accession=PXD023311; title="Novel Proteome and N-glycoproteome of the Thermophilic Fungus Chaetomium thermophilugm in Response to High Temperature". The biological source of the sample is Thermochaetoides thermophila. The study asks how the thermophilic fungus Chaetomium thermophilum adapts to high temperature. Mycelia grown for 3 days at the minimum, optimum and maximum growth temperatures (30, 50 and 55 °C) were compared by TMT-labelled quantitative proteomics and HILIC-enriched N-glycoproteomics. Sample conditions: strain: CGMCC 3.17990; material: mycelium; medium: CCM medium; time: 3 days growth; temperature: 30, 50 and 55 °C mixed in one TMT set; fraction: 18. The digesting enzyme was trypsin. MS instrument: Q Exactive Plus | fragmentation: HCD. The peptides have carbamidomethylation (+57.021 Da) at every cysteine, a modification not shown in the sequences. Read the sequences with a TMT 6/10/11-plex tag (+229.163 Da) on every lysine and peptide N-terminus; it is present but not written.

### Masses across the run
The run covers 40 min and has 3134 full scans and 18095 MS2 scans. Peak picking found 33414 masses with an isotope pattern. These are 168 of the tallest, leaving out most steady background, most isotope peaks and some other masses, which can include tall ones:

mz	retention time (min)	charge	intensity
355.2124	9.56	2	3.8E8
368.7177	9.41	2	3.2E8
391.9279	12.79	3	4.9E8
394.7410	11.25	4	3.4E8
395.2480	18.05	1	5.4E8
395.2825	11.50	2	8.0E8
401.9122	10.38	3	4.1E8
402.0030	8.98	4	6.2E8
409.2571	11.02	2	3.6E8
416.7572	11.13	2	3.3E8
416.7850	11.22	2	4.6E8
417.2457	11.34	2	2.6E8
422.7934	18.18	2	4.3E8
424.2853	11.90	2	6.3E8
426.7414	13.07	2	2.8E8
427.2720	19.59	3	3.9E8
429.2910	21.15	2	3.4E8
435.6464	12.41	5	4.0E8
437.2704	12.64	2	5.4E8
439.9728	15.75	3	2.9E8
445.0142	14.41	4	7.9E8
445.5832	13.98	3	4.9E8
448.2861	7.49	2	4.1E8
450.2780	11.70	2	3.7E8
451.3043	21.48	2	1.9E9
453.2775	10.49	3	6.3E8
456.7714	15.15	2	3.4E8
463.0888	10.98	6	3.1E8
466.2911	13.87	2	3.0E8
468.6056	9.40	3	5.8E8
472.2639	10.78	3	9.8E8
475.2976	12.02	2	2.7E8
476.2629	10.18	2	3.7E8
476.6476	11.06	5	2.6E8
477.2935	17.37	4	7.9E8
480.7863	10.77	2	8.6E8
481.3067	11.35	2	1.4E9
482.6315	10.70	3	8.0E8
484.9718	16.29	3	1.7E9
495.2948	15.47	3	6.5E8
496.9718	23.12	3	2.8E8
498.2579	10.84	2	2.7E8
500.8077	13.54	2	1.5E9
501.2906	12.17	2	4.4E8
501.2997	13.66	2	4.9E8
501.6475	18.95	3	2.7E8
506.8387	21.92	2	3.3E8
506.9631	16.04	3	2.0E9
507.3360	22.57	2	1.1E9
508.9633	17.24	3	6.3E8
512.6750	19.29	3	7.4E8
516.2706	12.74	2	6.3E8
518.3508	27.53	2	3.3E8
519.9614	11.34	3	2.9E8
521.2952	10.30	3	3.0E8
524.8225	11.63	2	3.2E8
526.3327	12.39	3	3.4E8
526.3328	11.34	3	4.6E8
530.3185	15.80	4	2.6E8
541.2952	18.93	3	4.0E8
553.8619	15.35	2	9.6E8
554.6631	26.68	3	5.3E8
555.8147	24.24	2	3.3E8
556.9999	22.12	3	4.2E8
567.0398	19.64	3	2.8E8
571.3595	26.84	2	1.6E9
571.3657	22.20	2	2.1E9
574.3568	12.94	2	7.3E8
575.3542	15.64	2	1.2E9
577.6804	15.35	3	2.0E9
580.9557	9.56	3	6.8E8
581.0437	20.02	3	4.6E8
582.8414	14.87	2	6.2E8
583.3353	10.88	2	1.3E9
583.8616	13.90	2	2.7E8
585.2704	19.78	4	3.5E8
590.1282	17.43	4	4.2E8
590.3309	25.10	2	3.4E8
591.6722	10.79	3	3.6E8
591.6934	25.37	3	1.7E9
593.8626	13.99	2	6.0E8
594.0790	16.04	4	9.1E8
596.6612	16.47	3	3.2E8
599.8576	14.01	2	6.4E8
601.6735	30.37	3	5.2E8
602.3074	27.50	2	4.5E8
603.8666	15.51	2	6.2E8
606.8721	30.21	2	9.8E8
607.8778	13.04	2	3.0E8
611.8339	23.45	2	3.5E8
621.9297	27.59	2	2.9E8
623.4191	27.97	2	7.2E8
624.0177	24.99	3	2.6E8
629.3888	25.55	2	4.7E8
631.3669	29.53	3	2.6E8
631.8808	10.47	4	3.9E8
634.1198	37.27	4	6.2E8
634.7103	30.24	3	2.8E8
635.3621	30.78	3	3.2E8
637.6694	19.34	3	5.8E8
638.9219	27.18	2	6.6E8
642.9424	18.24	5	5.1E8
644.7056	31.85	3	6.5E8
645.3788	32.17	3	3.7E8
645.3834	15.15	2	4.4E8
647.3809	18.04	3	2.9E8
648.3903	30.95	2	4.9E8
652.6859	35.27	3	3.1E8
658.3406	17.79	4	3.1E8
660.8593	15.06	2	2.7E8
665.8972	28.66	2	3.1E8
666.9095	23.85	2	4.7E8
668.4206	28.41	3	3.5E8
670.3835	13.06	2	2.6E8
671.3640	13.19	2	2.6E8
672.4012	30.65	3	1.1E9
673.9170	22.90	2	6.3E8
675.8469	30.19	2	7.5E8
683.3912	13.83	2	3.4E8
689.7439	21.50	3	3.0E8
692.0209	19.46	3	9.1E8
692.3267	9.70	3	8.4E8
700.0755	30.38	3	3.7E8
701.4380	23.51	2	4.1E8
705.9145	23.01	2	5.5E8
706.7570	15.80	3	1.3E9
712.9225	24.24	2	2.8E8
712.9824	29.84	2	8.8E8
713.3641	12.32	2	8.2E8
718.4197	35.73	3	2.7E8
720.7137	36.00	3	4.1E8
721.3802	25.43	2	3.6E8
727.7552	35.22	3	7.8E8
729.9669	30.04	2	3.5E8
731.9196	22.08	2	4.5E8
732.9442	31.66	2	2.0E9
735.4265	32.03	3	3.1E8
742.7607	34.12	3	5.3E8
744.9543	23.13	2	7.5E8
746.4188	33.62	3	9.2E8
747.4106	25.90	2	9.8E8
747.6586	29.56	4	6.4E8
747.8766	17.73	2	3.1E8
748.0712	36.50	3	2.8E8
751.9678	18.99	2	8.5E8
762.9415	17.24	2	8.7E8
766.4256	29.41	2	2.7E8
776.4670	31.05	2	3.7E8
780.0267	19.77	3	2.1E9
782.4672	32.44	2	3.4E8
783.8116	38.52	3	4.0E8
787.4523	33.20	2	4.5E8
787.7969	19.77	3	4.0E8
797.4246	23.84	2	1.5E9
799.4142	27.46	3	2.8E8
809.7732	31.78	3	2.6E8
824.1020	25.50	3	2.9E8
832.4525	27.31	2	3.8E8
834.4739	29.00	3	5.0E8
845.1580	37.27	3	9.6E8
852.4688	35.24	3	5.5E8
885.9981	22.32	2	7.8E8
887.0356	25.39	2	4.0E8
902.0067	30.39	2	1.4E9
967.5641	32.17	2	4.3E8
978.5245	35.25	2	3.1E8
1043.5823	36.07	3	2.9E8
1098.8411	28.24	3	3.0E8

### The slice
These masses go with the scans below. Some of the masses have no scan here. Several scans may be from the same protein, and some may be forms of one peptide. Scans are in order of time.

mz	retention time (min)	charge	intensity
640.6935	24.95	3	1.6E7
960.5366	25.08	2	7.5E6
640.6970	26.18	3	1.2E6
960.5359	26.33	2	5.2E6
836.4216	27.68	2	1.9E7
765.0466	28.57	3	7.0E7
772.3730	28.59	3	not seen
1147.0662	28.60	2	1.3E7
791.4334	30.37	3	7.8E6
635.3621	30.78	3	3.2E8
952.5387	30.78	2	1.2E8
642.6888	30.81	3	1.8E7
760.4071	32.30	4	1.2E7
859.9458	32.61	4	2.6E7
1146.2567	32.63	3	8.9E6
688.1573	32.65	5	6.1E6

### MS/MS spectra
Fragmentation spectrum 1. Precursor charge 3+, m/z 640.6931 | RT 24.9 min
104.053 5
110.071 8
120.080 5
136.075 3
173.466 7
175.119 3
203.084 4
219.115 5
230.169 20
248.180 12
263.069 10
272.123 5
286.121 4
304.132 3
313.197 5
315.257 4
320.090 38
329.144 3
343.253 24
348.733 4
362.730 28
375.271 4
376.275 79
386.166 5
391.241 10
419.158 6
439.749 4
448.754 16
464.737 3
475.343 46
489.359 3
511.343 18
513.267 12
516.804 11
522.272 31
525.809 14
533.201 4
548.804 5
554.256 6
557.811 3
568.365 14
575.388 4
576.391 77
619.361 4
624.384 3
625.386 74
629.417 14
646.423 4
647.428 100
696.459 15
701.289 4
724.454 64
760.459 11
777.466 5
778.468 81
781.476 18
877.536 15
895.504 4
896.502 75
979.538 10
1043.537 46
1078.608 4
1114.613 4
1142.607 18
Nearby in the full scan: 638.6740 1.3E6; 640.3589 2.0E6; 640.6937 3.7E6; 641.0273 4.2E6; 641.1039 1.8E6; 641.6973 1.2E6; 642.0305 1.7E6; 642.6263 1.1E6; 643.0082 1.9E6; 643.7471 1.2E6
Top candidate: LPAGGVGDM[Oxidation]VMATVK
Match probability: 99%
Could also be: none
From: 60S ribosomal protein l23-like protein (CTHT_0074440, G0SI44, Chaetomium thermophilum)
Fragment annotation: immonium M 104.053 | int MA 203.084 | cleaved tag 230.169 | int DM[Oxidation] 263.069 | int VGD 272.123 | int MAT-H2O 286.121 | int MAT 304.132 | a1 315.257 | int GDM[Oxidation] 320.090 | int GVGD 329.144 | b1 343.253 | y1 376.275 | int VGDM[Oxidation] 419.158 | y2 475.343 | b3 511.343 | b4 568.365 | y3 576.391 | precursor-CH4SO+++ 619.361 | b5 625.386 | y4-H2O 629.417 | y4 647.428 | a6 696.459 | b6 724.454 | y5-H2O 760.459 | y5 778.468 | b7 781.476 | y6 877.536 | b8 896.502 | b9-CH4SO 979.538 | b9 1043.537 | b10-CH4SO 1078.608 | a10 1114.613 | b10 1142.607

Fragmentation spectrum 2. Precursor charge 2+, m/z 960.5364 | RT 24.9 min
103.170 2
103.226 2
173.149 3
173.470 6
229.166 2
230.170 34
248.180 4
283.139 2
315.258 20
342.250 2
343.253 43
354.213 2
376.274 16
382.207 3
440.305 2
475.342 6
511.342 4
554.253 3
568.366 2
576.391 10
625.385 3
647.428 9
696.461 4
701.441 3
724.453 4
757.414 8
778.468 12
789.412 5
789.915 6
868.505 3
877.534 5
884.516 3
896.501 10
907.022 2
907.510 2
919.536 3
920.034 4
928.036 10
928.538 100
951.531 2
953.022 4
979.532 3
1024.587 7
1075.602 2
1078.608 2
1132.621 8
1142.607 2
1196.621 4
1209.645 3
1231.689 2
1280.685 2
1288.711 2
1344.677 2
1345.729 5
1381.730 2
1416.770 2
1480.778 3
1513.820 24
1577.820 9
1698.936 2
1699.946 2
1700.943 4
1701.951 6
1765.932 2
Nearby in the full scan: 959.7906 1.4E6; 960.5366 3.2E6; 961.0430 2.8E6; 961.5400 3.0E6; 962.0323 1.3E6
Same neutral mass as scan 1, in a different charge state and at about the same time. Recurring here: scan 1's b8, b10, y1, y2, y3, y4, y5 and y6.
Top candidate: LPAGGVGDM[Oxidation]VMATVK
Match probability: 99%
Could also be: none
From: 60S ribosomal protein l23-like protein (CTHT_0074440, G0SI44, Chaetomium thermophilum)
Fragment annotation: cleaved tag 230.170 | int PAGG 283.139 | a1 315.258 | b1 343.253 | y1 376.274 | int PAGGV 382.207 | b2 440.305 | y2 475.342 | b3 511.342 | b4 568.366 | y3 576.391 | b5 625.385 | y4 647.428 | a6 696.461 | b6 724.453 | y14-CH4SO++ 757.414 | y5 778.468 | y14++ 789.412 | y14++ isotope 789.915 | a8 868.505 | y6 877.534 | b8 896.501 | precursor-CH4SO++ 928.538 | precursor-H2O++ 951.531 | b9-CH4SO 979.532 | y8-CH4SO 1075.602 | b10-CH4SO 1078.608 | y9-CH4SO 1132.621 | b10 1142.607 | y9 1196.621 | b11-CH4SO 1209.645 | y10-CH4SO 1231.689 | b12-CH4SO 1280.685 | y11-CH4SO 1288.711 | b12 1344.677 | y12-CH4SO 1345.729 | b13-CH4SO 1381.730 | y13-CH4SO 1416.770 | y13 1480.778 | y14-CH4SO 1513.820 | y14 1577.820

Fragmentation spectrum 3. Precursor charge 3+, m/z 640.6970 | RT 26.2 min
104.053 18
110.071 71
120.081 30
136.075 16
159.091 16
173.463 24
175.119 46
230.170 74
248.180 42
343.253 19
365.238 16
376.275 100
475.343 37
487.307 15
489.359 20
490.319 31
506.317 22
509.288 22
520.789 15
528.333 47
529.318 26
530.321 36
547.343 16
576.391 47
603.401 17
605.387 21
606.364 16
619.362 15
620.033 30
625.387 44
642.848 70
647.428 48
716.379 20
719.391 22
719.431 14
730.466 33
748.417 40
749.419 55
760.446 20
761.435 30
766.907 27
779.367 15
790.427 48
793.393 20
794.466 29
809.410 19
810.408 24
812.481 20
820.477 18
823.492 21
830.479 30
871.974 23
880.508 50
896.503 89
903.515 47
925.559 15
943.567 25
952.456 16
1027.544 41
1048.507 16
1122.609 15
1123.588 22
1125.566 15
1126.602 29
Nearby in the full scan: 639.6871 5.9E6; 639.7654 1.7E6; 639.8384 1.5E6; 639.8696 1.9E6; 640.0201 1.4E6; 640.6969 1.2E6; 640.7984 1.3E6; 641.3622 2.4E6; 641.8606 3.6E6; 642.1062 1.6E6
Same neutral mass as scan 2, in a different charge state. A modification may sit on another residue here, which would move the fragments between the two sites. Shared peaks include scan 2's b1, b5, b8, y1, y2, y3 and y4.
Top candidate: LPAGGVGDMVM[Oxidation]ATVK
Match probability: 90%
Could also be: none
From: 60S ribosomal protein l23-like protein (CTHT_0074440, G0SI44, Chaetomium thermophilum)
Fragment annotation: immonium M 104.053 | cleaved tag 230.170 | b1 343.253 | y1 376.275 | y2 475.343 | y3 576.391 | precursor-CH4SO+++ 619.362 | b5 625.387 | y4 647.428 | y5-CH4SO 730.466 | y5 794.466 | b8 896.503 | b9 1027.544 | b10 1126.602

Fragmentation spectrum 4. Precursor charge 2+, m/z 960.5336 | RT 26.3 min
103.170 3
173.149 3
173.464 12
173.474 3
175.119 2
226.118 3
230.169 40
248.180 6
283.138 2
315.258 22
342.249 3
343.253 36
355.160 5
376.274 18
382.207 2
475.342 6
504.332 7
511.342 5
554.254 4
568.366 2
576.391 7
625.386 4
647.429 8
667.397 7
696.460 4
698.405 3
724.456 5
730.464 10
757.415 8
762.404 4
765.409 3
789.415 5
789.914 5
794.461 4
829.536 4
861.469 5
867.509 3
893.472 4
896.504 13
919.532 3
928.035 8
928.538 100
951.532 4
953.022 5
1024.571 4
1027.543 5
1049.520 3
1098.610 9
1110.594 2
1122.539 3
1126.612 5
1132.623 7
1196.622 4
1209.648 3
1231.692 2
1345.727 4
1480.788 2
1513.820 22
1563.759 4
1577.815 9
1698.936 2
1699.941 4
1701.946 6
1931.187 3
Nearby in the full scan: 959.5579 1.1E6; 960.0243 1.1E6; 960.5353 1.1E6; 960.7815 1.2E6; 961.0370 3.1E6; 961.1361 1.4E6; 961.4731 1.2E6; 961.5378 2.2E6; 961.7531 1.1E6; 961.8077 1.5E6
Same neutral mass as scan 1, at another charge. A modification may sit on another residue here, which would move the fragments between the two sites. Shared peaks include that scan's b4, b5, b6, b8, y1, y2, y3 and y4.
Top candidate: LPAGGVGDMVM[Oxidation]ATVK
Match probability: 99%
Could also be: none
From: 60S ribosomal protein l23-like protein (CTHT_0074440, G0SI44, Chaetomium thermophilum)
Fragment annotation: int PAG 226.118 | cleaved tag 230.169 | int PAGG 283.138 | a1 315.258 | b1 343.253 | y1 376.274 | int PAGGV 382.207 | y2 475.342 | b3 511.342 | b4 568.366 | y3 576.391 | b5 625.386 | y4 647.429 | a6 696.460 | b6 724.456 | y5-CH4SO 730.464 | y14-CH4SO++ 757.415 | y14++ 789.415 | y14++ isotope 789.914 | y5 794.461 | y6-CH4SO 829.536 | b8 896.504 | precursor-CH4SO++ 928.538 | precursor-H2O++ 951.532 | y7 1024.571 | b9 1027.543 | a10 1098.610 | b10 1126.612 | y9-CH4SO 1132.623 | y9 1196.622 | b11-CH4SO 1209.648 | y10-CH4SO 1231.692 | y12-CH4SO 1345.727 | y14-CH4SO 1513.820 | y14 1577.815

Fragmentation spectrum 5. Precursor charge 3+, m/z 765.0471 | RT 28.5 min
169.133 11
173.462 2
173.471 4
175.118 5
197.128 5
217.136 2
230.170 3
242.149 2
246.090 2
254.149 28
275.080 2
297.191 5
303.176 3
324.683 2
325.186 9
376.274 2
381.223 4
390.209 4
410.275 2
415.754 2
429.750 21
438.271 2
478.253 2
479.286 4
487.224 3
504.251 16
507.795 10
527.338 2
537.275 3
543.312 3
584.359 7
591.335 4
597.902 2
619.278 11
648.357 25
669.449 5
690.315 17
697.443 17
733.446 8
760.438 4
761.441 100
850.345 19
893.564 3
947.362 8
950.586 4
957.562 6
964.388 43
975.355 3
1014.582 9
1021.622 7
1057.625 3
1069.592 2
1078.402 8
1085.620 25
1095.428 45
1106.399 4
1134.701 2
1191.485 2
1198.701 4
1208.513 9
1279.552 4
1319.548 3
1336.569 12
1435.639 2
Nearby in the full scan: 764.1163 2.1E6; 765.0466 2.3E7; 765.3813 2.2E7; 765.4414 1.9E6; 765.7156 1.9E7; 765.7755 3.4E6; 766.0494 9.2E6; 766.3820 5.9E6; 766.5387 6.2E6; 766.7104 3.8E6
Top candidate: M[Oxidation]TLGLPVGAIMNCADNSGAR
Match probability: 99%
Could also be: none
From: 60S ribosomal protein l23-like protein (CTHT_0074440, G0SI44, Chaetomium thermophilum)
Fragment annotation: int PV-CO 169.133 | y1 175.118 | int PV 197.128 | cleaved tag 230.170 | int GAI 242.149 | int MN 246.090 | int PVG 254.149 | int NC 275.080 | y3 303.176 | int PVGA 325.186 | y4 390.209 | int PVGAI 438.271 | b2 478.253 | y5-NH3 487.224 | y5 504.251 | b3-CH4SO 527.338 | b4-CH4SO 584.359 | b3 591.335 | y6 619.278 | b4 648.357 | y7 690.315 | b5-CH4SO 697.443 | a5 733.446 | b5 761.441 | y8 850.345 | b7-CH4SO 893.564 | y9-NH3 947.362 | b8-CH4SO 950.586 | b7 957.562 | y9 964.388 | b8 1014.582 | b9-CH4SO 1021.622 | a9 1057.625 | y10-NH3 1078.402 | b9 1085.620 | y10 1095.428 | b10-CH4SO 1134.701 | y11-NH3 1191.485 | b10 1198.701 | y11 1208.513 | y12 1279.552 | y13-NH3 1319.548 | y13 1336.569 | y14 1435.639

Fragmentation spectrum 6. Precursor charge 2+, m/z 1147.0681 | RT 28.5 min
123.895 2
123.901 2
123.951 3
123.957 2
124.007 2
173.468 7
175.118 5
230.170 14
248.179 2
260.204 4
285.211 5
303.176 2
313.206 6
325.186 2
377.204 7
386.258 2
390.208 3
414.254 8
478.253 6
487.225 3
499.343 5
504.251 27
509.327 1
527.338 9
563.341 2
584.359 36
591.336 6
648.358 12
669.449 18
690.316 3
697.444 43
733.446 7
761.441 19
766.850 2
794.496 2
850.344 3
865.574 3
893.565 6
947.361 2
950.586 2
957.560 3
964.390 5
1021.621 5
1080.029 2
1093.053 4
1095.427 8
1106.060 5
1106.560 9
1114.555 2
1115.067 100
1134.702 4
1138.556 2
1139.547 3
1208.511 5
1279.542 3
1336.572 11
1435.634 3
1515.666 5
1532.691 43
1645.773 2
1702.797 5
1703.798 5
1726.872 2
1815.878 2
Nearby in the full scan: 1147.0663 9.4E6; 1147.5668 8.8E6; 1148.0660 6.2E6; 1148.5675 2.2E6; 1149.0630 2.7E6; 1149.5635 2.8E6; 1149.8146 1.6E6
Same neutral mass as scan 5, in a different charge state and at about the same time. Shared peaks include scan 5's y7, y8, y9, y10, y11, y12, y13 and y14.
Top candidate: M[Oxidation]TLGLPVGAIMNCADNSGAR
Match probability: 99%
Could also be: none
From: 60S ribosomal protein l23-like protein (CTHT_0074440, G0SI44, Chaetomium thermophilum)
Fragment annotation: y1 175.118 | cleaved tag 230.170 | y3 303.176 | int PVGA 325.186 | b1 377.204 | y4 390.208 | b2-CH4SO 414.254 | b2 478.253 | y5-NH3 487.225 | y5 504.251 | b3-CH4SO 527.338 | a3 563.341 | b4-CH4SO 584.359 | b3 591.336 | b4 648.358 | y7 690.316 | b5-CH4SO 697.444 | a5 733.446 | b5 761.441 | y15++ 766.850 | b6-CH4SO 794.496 | y8 850.344 | b7-CH4SO 893.565 | y9-NH3 947.361 | b8-CH4SO 950.586 | b7 957.560 | y9 964.390 | b9-CH4SO 1021.621 | y10 1095.427 | precursor-CH4SO++ 1115.067 | b10-CH4SO 1134.702 | precursor-NH3++ 1138.556 | y11 1208.511 | y12 1279.542 | y13 1336.572 | y14 1435.634 | y15-NH3 1515.666 | y15 1532.691 | y16 1645.773 | y17 1702.797 | y17 isotope 1703.798 | y18 1815.878

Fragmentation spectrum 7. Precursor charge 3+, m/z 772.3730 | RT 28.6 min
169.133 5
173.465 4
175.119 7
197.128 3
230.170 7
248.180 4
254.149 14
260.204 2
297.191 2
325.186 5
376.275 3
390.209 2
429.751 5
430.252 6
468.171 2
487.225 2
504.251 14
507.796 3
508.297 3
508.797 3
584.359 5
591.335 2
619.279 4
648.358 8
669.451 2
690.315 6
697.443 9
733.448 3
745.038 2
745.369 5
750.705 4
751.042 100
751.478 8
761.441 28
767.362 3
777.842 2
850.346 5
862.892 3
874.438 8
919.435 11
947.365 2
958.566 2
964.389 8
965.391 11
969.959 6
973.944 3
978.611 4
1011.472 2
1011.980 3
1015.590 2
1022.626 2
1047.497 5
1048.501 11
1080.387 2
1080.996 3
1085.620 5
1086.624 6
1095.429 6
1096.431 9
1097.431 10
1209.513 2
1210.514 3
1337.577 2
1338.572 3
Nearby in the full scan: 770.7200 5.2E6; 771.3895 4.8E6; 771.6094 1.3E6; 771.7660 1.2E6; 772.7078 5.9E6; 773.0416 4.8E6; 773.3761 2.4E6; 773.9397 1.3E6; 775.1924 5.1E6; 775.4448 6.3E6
Top candidate: unassigned

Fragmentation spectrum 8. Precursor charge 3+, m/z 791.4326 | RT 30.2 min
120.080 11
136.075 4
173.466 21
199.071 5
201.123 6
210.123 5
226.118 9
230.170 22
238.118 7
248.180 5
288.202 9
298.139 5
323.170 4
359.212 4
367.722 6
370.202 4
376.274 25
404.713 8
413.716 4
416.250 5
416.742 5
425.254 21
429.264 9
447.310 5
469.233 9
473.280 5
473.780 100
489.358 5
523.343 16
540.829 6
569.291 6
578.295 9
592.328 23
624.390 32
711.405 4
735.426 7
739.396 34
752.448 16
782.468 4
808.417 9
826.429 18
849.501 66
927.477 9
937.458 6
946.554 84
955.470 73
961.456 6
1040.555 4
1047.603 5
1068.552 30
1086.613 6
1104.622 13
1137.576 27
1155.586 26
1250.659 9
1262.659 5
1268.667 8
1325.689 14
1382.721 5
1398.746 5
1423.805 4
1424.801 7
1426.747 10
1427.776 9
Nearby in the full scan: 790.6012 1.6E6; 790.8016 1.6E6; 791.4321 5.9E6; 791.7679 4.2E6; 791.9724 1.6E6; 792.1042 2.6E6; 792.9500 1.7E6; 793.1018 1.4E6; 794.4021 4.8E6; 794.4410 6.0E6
Top candidate: AQYFSEISLGTPPQTFK
Match probability: 99%
Could also be: none
From: Aspartic-type endopeptidase-like protein (CTHT_0016370, G0S288, Chaetomium thermophilum)
Fragment annotation: immonium F 120.080 | immonium Y 136.075 | int IS 201.123 | int PQ 226.118 | cleaved tag 230.170 | int PPQ 323.170 | y4-H2O++ 367.722 | y1 376.274 | y5-H2O++ 416.250 | y5-NH3++ 416.742 | y5++ 425.254 | b2 429.264 | y6++ 473.780 | y2 523.343 | b3 592.328 | y3 624.390 | a4 711.405 | y4-NH3 735.426 | b4 739.396 | y4 752.448 | b5-H2O 808.417 | b5 826.429 | y5 849.501 | a6 927.477 | b6-H2O 937.458 | y6 946.554 | b6 955.470 | a7 1040.555 | y7 1047.603 | b7 1068.552 | y8-H2O 1086.613 | y8 1104.622 | b8-H2O 1137.576 | b8 1155.586 | b9-H2O 1250.659 | b9 1268.667 | b10 1325.689 | a11 1398.746 | b11 1426.747

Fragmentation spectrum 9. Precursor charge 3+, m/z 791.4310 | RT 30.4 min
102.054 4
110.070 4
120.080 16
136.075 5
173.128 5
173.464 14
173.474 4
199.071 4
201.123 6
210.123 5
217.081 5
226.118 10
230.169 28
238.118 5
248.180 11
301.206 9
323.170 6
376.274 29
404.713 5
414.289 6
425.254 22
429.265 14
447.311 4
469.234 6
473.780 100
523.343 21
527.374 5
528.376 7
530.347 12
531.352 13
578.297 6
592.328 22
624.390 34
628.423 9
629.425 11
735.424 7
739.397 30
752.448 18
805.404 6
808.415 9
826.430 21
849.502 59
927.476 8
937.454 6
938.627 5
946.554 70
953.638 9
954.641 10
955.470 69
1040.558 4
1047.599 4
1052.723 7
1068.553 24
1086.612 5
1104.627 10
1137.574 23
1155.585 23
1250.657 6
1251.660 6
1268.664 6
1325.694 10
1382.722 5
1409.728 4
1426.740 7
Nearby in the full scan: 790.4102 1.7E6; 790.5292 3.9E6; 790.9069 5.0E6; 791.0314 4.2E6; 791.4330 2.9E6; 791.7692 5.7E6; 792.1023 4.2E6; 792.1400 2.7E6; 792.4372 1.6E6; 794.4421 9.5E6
The same precursor as scan 8 and at about the same time. Recurring here: scan 8's y3, y4, y5, y5++, y6, y6++, y7 and y8.
Top candidate: AQYFSEISLGTPPQTFK
Match probability: 99%
Could also be: none
From: Aspartic-type endopeptidase-like protein (CTHT_0016370, G0S288, Chaetomium thermophilum)
Fragment annotation: immonium E 102.054 | immonium F 120.080 | immonium Y 136.075 | int IS-CO 173.128 | int SE-H2O 199.071 | int IS 201.123 | int SE 217.081 | int PQ 226.118 | cleaved tag 230.169 | b1 301.206 | int PPQ 323.170 | y1 376.274 | y5++ 425.254 | b2 429.265 | y6++ 473.780 | y2 523.343 | b3 592.328 | y3 624.390 | y4-NH3 735.424 | b4 739.397 | y4 752.448 | b5-H2O 808.415 | b5 826.430 | y5 849.502 | a6 927.476 | b6-H2O 937.454 | y6 946.554 | b6 955.470 | a7 1040.558 | y7 1047.599 | b7 1068.553 | y8-H2O 1086.612 | y8 1104.627 | b8-H2O 1137.574 | b8 1155.585 | b9-H2O 1250.657 | b9-H2O isotope 1251.660 | b9 1268.664 | b10 1325.694 | b11 1426.740

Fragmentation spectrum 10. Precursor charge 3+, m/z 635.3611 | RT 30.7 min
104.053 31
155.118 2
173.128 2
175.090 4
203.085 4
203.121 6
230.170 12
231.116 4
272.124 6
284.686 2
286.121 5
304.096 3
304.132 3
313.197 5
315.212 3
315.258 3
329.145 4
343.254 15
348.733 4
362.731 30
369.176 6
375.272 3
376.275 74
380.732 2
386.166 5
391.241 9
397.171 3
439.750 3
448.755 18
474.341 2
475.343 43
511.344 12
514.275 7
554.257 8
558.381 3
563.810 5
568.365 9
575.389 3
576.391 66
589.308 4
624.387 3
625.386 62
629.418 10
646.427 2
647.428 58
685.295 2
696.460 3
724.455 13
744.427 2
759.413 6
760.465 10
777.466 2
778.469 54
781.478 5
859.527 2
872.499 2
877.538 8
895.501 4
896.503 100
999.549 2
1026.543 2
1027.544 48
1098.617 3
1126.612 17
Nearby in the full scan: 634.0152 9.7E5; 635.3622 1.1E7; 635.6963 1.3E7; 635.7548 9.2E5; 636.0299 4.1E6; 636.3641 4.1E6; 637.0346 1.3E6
Compared with scan 4, the neutral mass is about 15.99 Da lighter. Recurring here: scan 4's b6, b8, b9, b10, y1, y2, y3 and y4. Shifted by that mass: that scan's y5 to 778.469.
Top candidate: LPAGGVGDMVMATVK
Match probability: 99%
Could also be: none
From: 60S ribosomal protein l23-like protein (CTHT_0074440, G0SI44, Chaetomium thermophilum)
Fragment annotation: immonium M 104.053 | int MA-CO 175.090 | int MA 203.085 | int MV-CO 203.121 | cleaved tag 230.170 | int MV 231.116 | int VGD 272.124 | int MAT-H2O 286.121 | int GDM 304.096 | int MAT 304.132 | y4-H2O++ 315.212 | a1 315.258 | int GVGD 329.145 | b1 343.254 | y1 376.275 | y5-H2O++ 380.732 | y2 475.343 | b3 511.344 | y3-H2O 558.381 | b4 568.365 | y3 576.391 | b5 625.386 | y4-H2O 629.418 | y4 647.428 | a6 696.460 | b6 724.455 | y5-H2O 760.465 | y5 778.469 | b7 781.478 | y6-H2O 859.527 | y6 877.538 | b8 896.503 | a9 999.549 | b9 1027.544 | a10 1098.617 | b10 1126.612

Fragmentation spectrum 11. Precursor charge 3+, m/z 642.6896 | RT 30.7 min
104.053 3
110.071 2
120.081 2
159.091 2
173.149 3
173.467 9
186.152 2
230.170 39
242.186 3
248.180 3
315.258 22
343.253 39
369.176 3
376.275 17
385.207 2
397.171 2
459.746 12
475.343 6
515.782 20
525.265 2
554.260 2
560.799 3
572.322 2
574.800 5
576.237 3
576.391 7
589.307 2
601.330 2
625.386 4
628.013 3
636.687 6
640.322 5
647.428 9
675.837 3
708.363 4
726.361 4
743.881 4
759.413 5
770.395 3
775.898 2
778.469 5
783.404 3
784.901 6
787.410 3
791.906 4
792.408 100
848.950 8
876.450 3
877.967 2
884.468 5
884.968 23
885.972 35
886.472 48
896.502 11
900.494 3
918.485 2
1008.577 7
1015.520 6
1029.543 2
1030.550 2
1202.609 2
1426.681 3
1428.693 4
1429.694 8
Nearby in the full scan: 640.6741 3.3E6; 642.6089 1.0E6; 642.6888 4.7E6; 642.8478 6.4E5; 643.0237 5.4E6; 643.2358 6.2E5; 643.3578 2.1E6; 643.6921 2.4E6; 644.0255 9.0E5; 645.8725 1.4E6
Against scan 10, this peptide measures about 21.99 Da heavier. Shared peaks include that scan's b1, b5, y1, y2, y3, y4 and y5. Moved by the same mass: scan 10's b8 to 918.485.
Top candidate: LPAGGVGDMVMATVK plus a sodium ion in place of a proton (+21.982 Da), site not determined
Match probability: 90%
Could also be: none
From: 60S ribosomal protein l23-like protein (CTHT_0074440, G0SI44, Chaetomium thermophilum)
Fragment annotation: immonium M 104.053 | cleaved tag 230.170 | a1 315.258 | b1 343.253 | y1 376.275 | y2 475.343 | y3 576.391 | b5 625.386 | precursor-H2O+++ 636.687 | y4 647.428 | y12++ 708.363 | y13++ 743.881 | y5 778.469 | y14-H2O++ 783.404 | y14++ 792.408 | b8 918.485 | y7 1008.577 | y9 1202.609

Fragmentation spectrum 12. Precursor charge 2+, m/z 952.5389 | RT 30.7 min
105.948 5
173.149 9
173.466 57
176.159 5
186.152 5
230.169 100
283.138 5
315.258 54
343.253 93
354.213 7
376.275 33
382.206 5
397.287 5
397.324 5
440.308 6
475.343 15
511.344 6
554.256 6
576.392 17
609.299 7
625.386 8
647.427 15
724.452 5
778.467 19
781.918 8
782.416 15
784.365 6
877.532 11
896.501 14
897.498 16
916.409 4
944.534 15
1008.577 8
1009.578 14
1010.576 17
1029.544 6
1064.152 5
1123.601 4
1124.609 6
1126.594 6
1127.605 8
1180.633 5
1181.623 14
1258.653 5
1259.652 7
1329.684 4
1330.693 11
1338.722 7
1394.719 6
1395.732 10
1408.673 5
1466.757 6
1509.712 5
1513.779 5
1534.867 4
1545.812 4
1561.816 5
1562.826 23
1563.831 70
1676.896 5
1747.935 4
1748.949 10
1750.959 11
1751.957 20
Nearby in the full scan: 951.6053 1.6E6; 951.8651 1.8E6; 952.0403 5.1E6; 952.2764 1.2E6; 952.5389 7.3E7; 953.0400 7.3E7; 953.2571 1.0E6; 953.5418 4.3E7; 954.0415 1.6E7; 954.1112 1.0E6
Same neutral mass as scan 10, at another charge and at about the same time. Recurring here: that scan's b6, b8, y1, y2, y3, y4, y5 and y6.
Top candidate: LPAGGVGDMVMATVK
Match probability: 99%
Could also be: none
From: 60S ribosomal protein l23-like protein (CTHT_0074440, G0SI44, Chaetomium thermophilum)
Fragment annotation: cleaved tag 230.169 | int PAGG 283.138 | a1 315.258 | b1 343.253 | y1 376.275 | int PAGGV 382.206 | b2 440.308 | y2 475.343 | b3 511.344 | y3 576.392 | b5 625.386 | y4 647.427 | b6 724.452 | y5 778.467 | y6 877.532 | b8 896.501 | y7 1008.577 | y8 1123.601 | y8 isotope 1124.609 | y9 1180.633 | y14 1561.816

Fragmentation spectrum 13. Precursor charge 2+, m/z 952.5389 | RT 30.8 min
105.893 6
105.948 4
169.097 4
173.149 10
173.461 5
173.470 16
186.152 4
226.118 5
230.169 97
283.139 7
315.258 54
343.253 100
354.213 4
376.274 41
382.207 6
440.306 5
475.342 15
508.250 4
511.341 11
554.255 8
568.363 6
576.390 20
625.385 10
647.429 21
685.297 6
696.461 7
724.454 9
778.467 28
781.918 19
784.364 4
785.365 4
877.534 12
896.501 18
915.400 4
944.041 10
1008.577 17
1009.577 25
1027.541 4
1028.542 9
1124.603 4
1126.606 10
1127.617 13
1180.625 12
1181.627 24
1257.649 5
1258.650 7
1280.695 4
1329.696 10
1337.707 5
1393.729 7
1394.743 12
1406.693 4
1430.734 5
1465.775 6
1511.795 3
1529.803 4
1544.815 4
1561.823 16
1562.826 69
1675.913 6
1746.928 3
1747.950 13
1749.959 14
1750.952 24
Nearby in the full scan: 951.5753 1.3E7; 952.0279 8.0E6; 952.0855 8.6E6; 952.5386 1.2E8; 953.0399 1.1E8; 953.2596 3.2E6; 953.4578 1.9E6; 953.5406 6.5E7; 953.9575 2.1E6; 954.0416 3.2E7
Same precursor as scan 12 and at about the same time. Recurring here: scan 12's y2, y3, y4, y5, y6, y7, y9 and y14.
Top candidate: LPAGGVGDMVMATVK
Match probability: 99%
Could also be: none
From: 60S ribosomal protein l23-like protein (CTHT_0074440, G0SI44, Chaetomium thermophilum)
Fragment annotation: int PA 169.097 | int PAG 226.118 | cleaved tag 230.169 | int PAGG 283.139 | a1 315.258 | b1 343.253 | y1 376.274 | int PAGGV 382.207 | b2 440.306 | y2 475.342 | b3 511.341 | b4 568.363 | y3 576.390 | b5 625.385 | y4 647.429 | a6 696.461 | b6 724.454 | y5 778.467 | y6 877.534 | b8 896.501 | y7 1008.577 | b9 1027.541 | b10 1126.606 | b10 isotope 1127.617 | y9 1180.625 | b11 1257.649 | b11 isotope 1258.650 | y12 1393.729 | y14 1561.823

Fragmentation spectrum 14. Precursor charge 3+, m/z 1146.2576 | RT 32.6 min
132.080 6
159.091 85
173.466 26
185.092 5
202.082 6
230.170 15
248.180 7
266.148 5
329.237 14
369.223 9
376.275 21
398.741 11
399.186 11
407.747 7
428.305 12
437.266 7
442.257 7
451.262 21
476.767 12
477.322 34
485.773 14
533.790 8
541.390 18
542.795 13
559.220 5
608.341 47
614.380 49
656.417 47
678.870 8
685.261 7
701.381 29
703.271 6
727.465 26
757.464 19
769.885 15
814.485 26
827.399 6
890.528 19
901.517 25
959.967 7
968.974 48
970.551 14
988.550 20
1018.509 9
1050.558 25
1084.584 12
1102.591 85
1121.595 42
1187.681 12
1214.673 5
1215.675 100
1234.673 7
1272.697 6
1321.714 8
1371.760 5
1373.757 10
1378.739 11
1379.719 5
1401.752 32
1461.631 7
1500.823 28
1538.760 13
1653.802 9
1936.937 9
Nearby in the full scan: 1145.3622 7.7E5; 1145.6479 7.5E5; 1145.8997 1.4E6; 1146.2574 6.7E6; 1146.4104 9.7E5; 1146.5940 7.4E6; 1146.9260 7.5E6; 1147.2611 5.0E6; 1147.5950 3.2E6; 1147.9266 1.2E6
Top candidate: VVLDTGSSNLWVPSVDCGSIACYLHTK
Match probability: 99%
Could also be: none
From: Aspartic-type endopeptidase-like protein (CTHT_0016370, G0S288, Chaetomium thermophilum)
Fragment annotation: immonium W 159.091 | int PS 185.092 | int SN 202.082 | cleaved tag 230.170 | b1 329.237 | y1 376.275 | int PSVD 399.186 | b2 428.305 | y2 477.322 | b3 541.390 | int PSVDC 559.220 | y3 614.380 | b4 656.417 | y4 727.465 | b5 757.464 | y11++ 769.885 | b6 814.485 | y12++ 827.399 | y5 890.528 | b7 901.517 | y15-H2O++ 959.967 | y15++ 968.974 | b8 988.550 | y16++ 1018.509 | y6 1050.558 | b9-H2O 1084.584 | b9 1102.591 | y7 1121.595 | a10 1187.681 | b10 1215.675 | y8 1234.673 | y9 1321.714 | a11 1373.757 | y10 1378.739 | b11 1401.752 | b12 1500.823 | y11 1538.760 | y12 1653.802 | y15 1936.937

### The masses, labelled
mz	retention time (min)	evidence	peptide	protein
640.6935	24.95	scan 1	LPAGGVGDM[Oxidation]VMATVK	60S ribosomal protein l23-like protein (G0SI44)
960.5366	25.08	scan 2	LPAGGVGDM[Oxidation]VMATVK	60S ribosomal protein l23-like protein (G0SI44)
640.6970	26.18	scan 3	LPAGGVGDMVM[Oxidation]ATVK	60S ribosomal protein l23-like protein (G0SI44)
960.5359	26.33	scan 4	LPAGGVGDMVM[Oxidation]ATVK	60S ribosomal protein l23-like protein (G0SI44)
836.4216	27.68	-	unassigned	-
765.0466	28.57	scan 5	M[Oxidation]TLGLPVGAIMNCADNSGAR	60S ribosomal protein l23-like protein (G0SI44)
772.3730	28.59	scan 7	unassigned	-
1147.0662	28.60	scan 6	M[Oxidation]TLGLPVGAIMNCADNSGAR	60S ribosomal protein l23-like protein (G0SI44)
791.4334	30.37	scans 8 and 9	AQYFSEISLGTPPQTFK	Aspartic-type endopeptidase-like protein (G0S288)
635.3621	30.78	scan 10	LPAGGVGDMVMATVK	60S ribosomal protein l23-like protein (G0SI44)
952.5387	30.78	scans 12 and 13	LPAGGVGDMVMATVK	60S ribosomal protein l23-like protein (G0SI44)
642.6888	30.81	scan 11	LPAGGVGDMVMATVK with a sodium ion in place of a proton (+21.982 Da); the site is not settled	60S ribosomal protein l23-like protein (G0SI44)
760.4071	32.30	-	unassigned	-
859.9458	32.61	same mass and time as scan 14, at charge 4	VVLDTGSSNLWVPSVDCGSIACYLHTK	Aspartic-type endopeptidase-like protein (G0S288)
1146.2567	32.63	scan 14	VVLDTGSSNLWVPSVDCGSIACYLHTK	Aspartic-type endopeptidase-like protein (G0S288)
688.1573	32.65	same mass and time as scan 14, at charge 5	VVLDTGSSNLWVPSVDCGSIACYLHTK	Aspartic-type endopeptidase-like protein (G0S288)

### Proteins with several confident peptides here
- Scans 1, 2, 3, 4, 5, 6, 10, 11, 12 and 13: 2 peptides of 60S ribosomal protein l23-like protein (CTHT_0074440, G0SI44, Chaetomium thermophilum). These scans cover residues 15-34 and 51-65 of its 139 residues.
- Scans 8, 9 and 14: 2 peptides of Aspartic-type endopeptidase-like protein (CTHT_0016370, G0S288, Chaetomium thermophilum). These scans cover residues 84-127 of its 396 residues.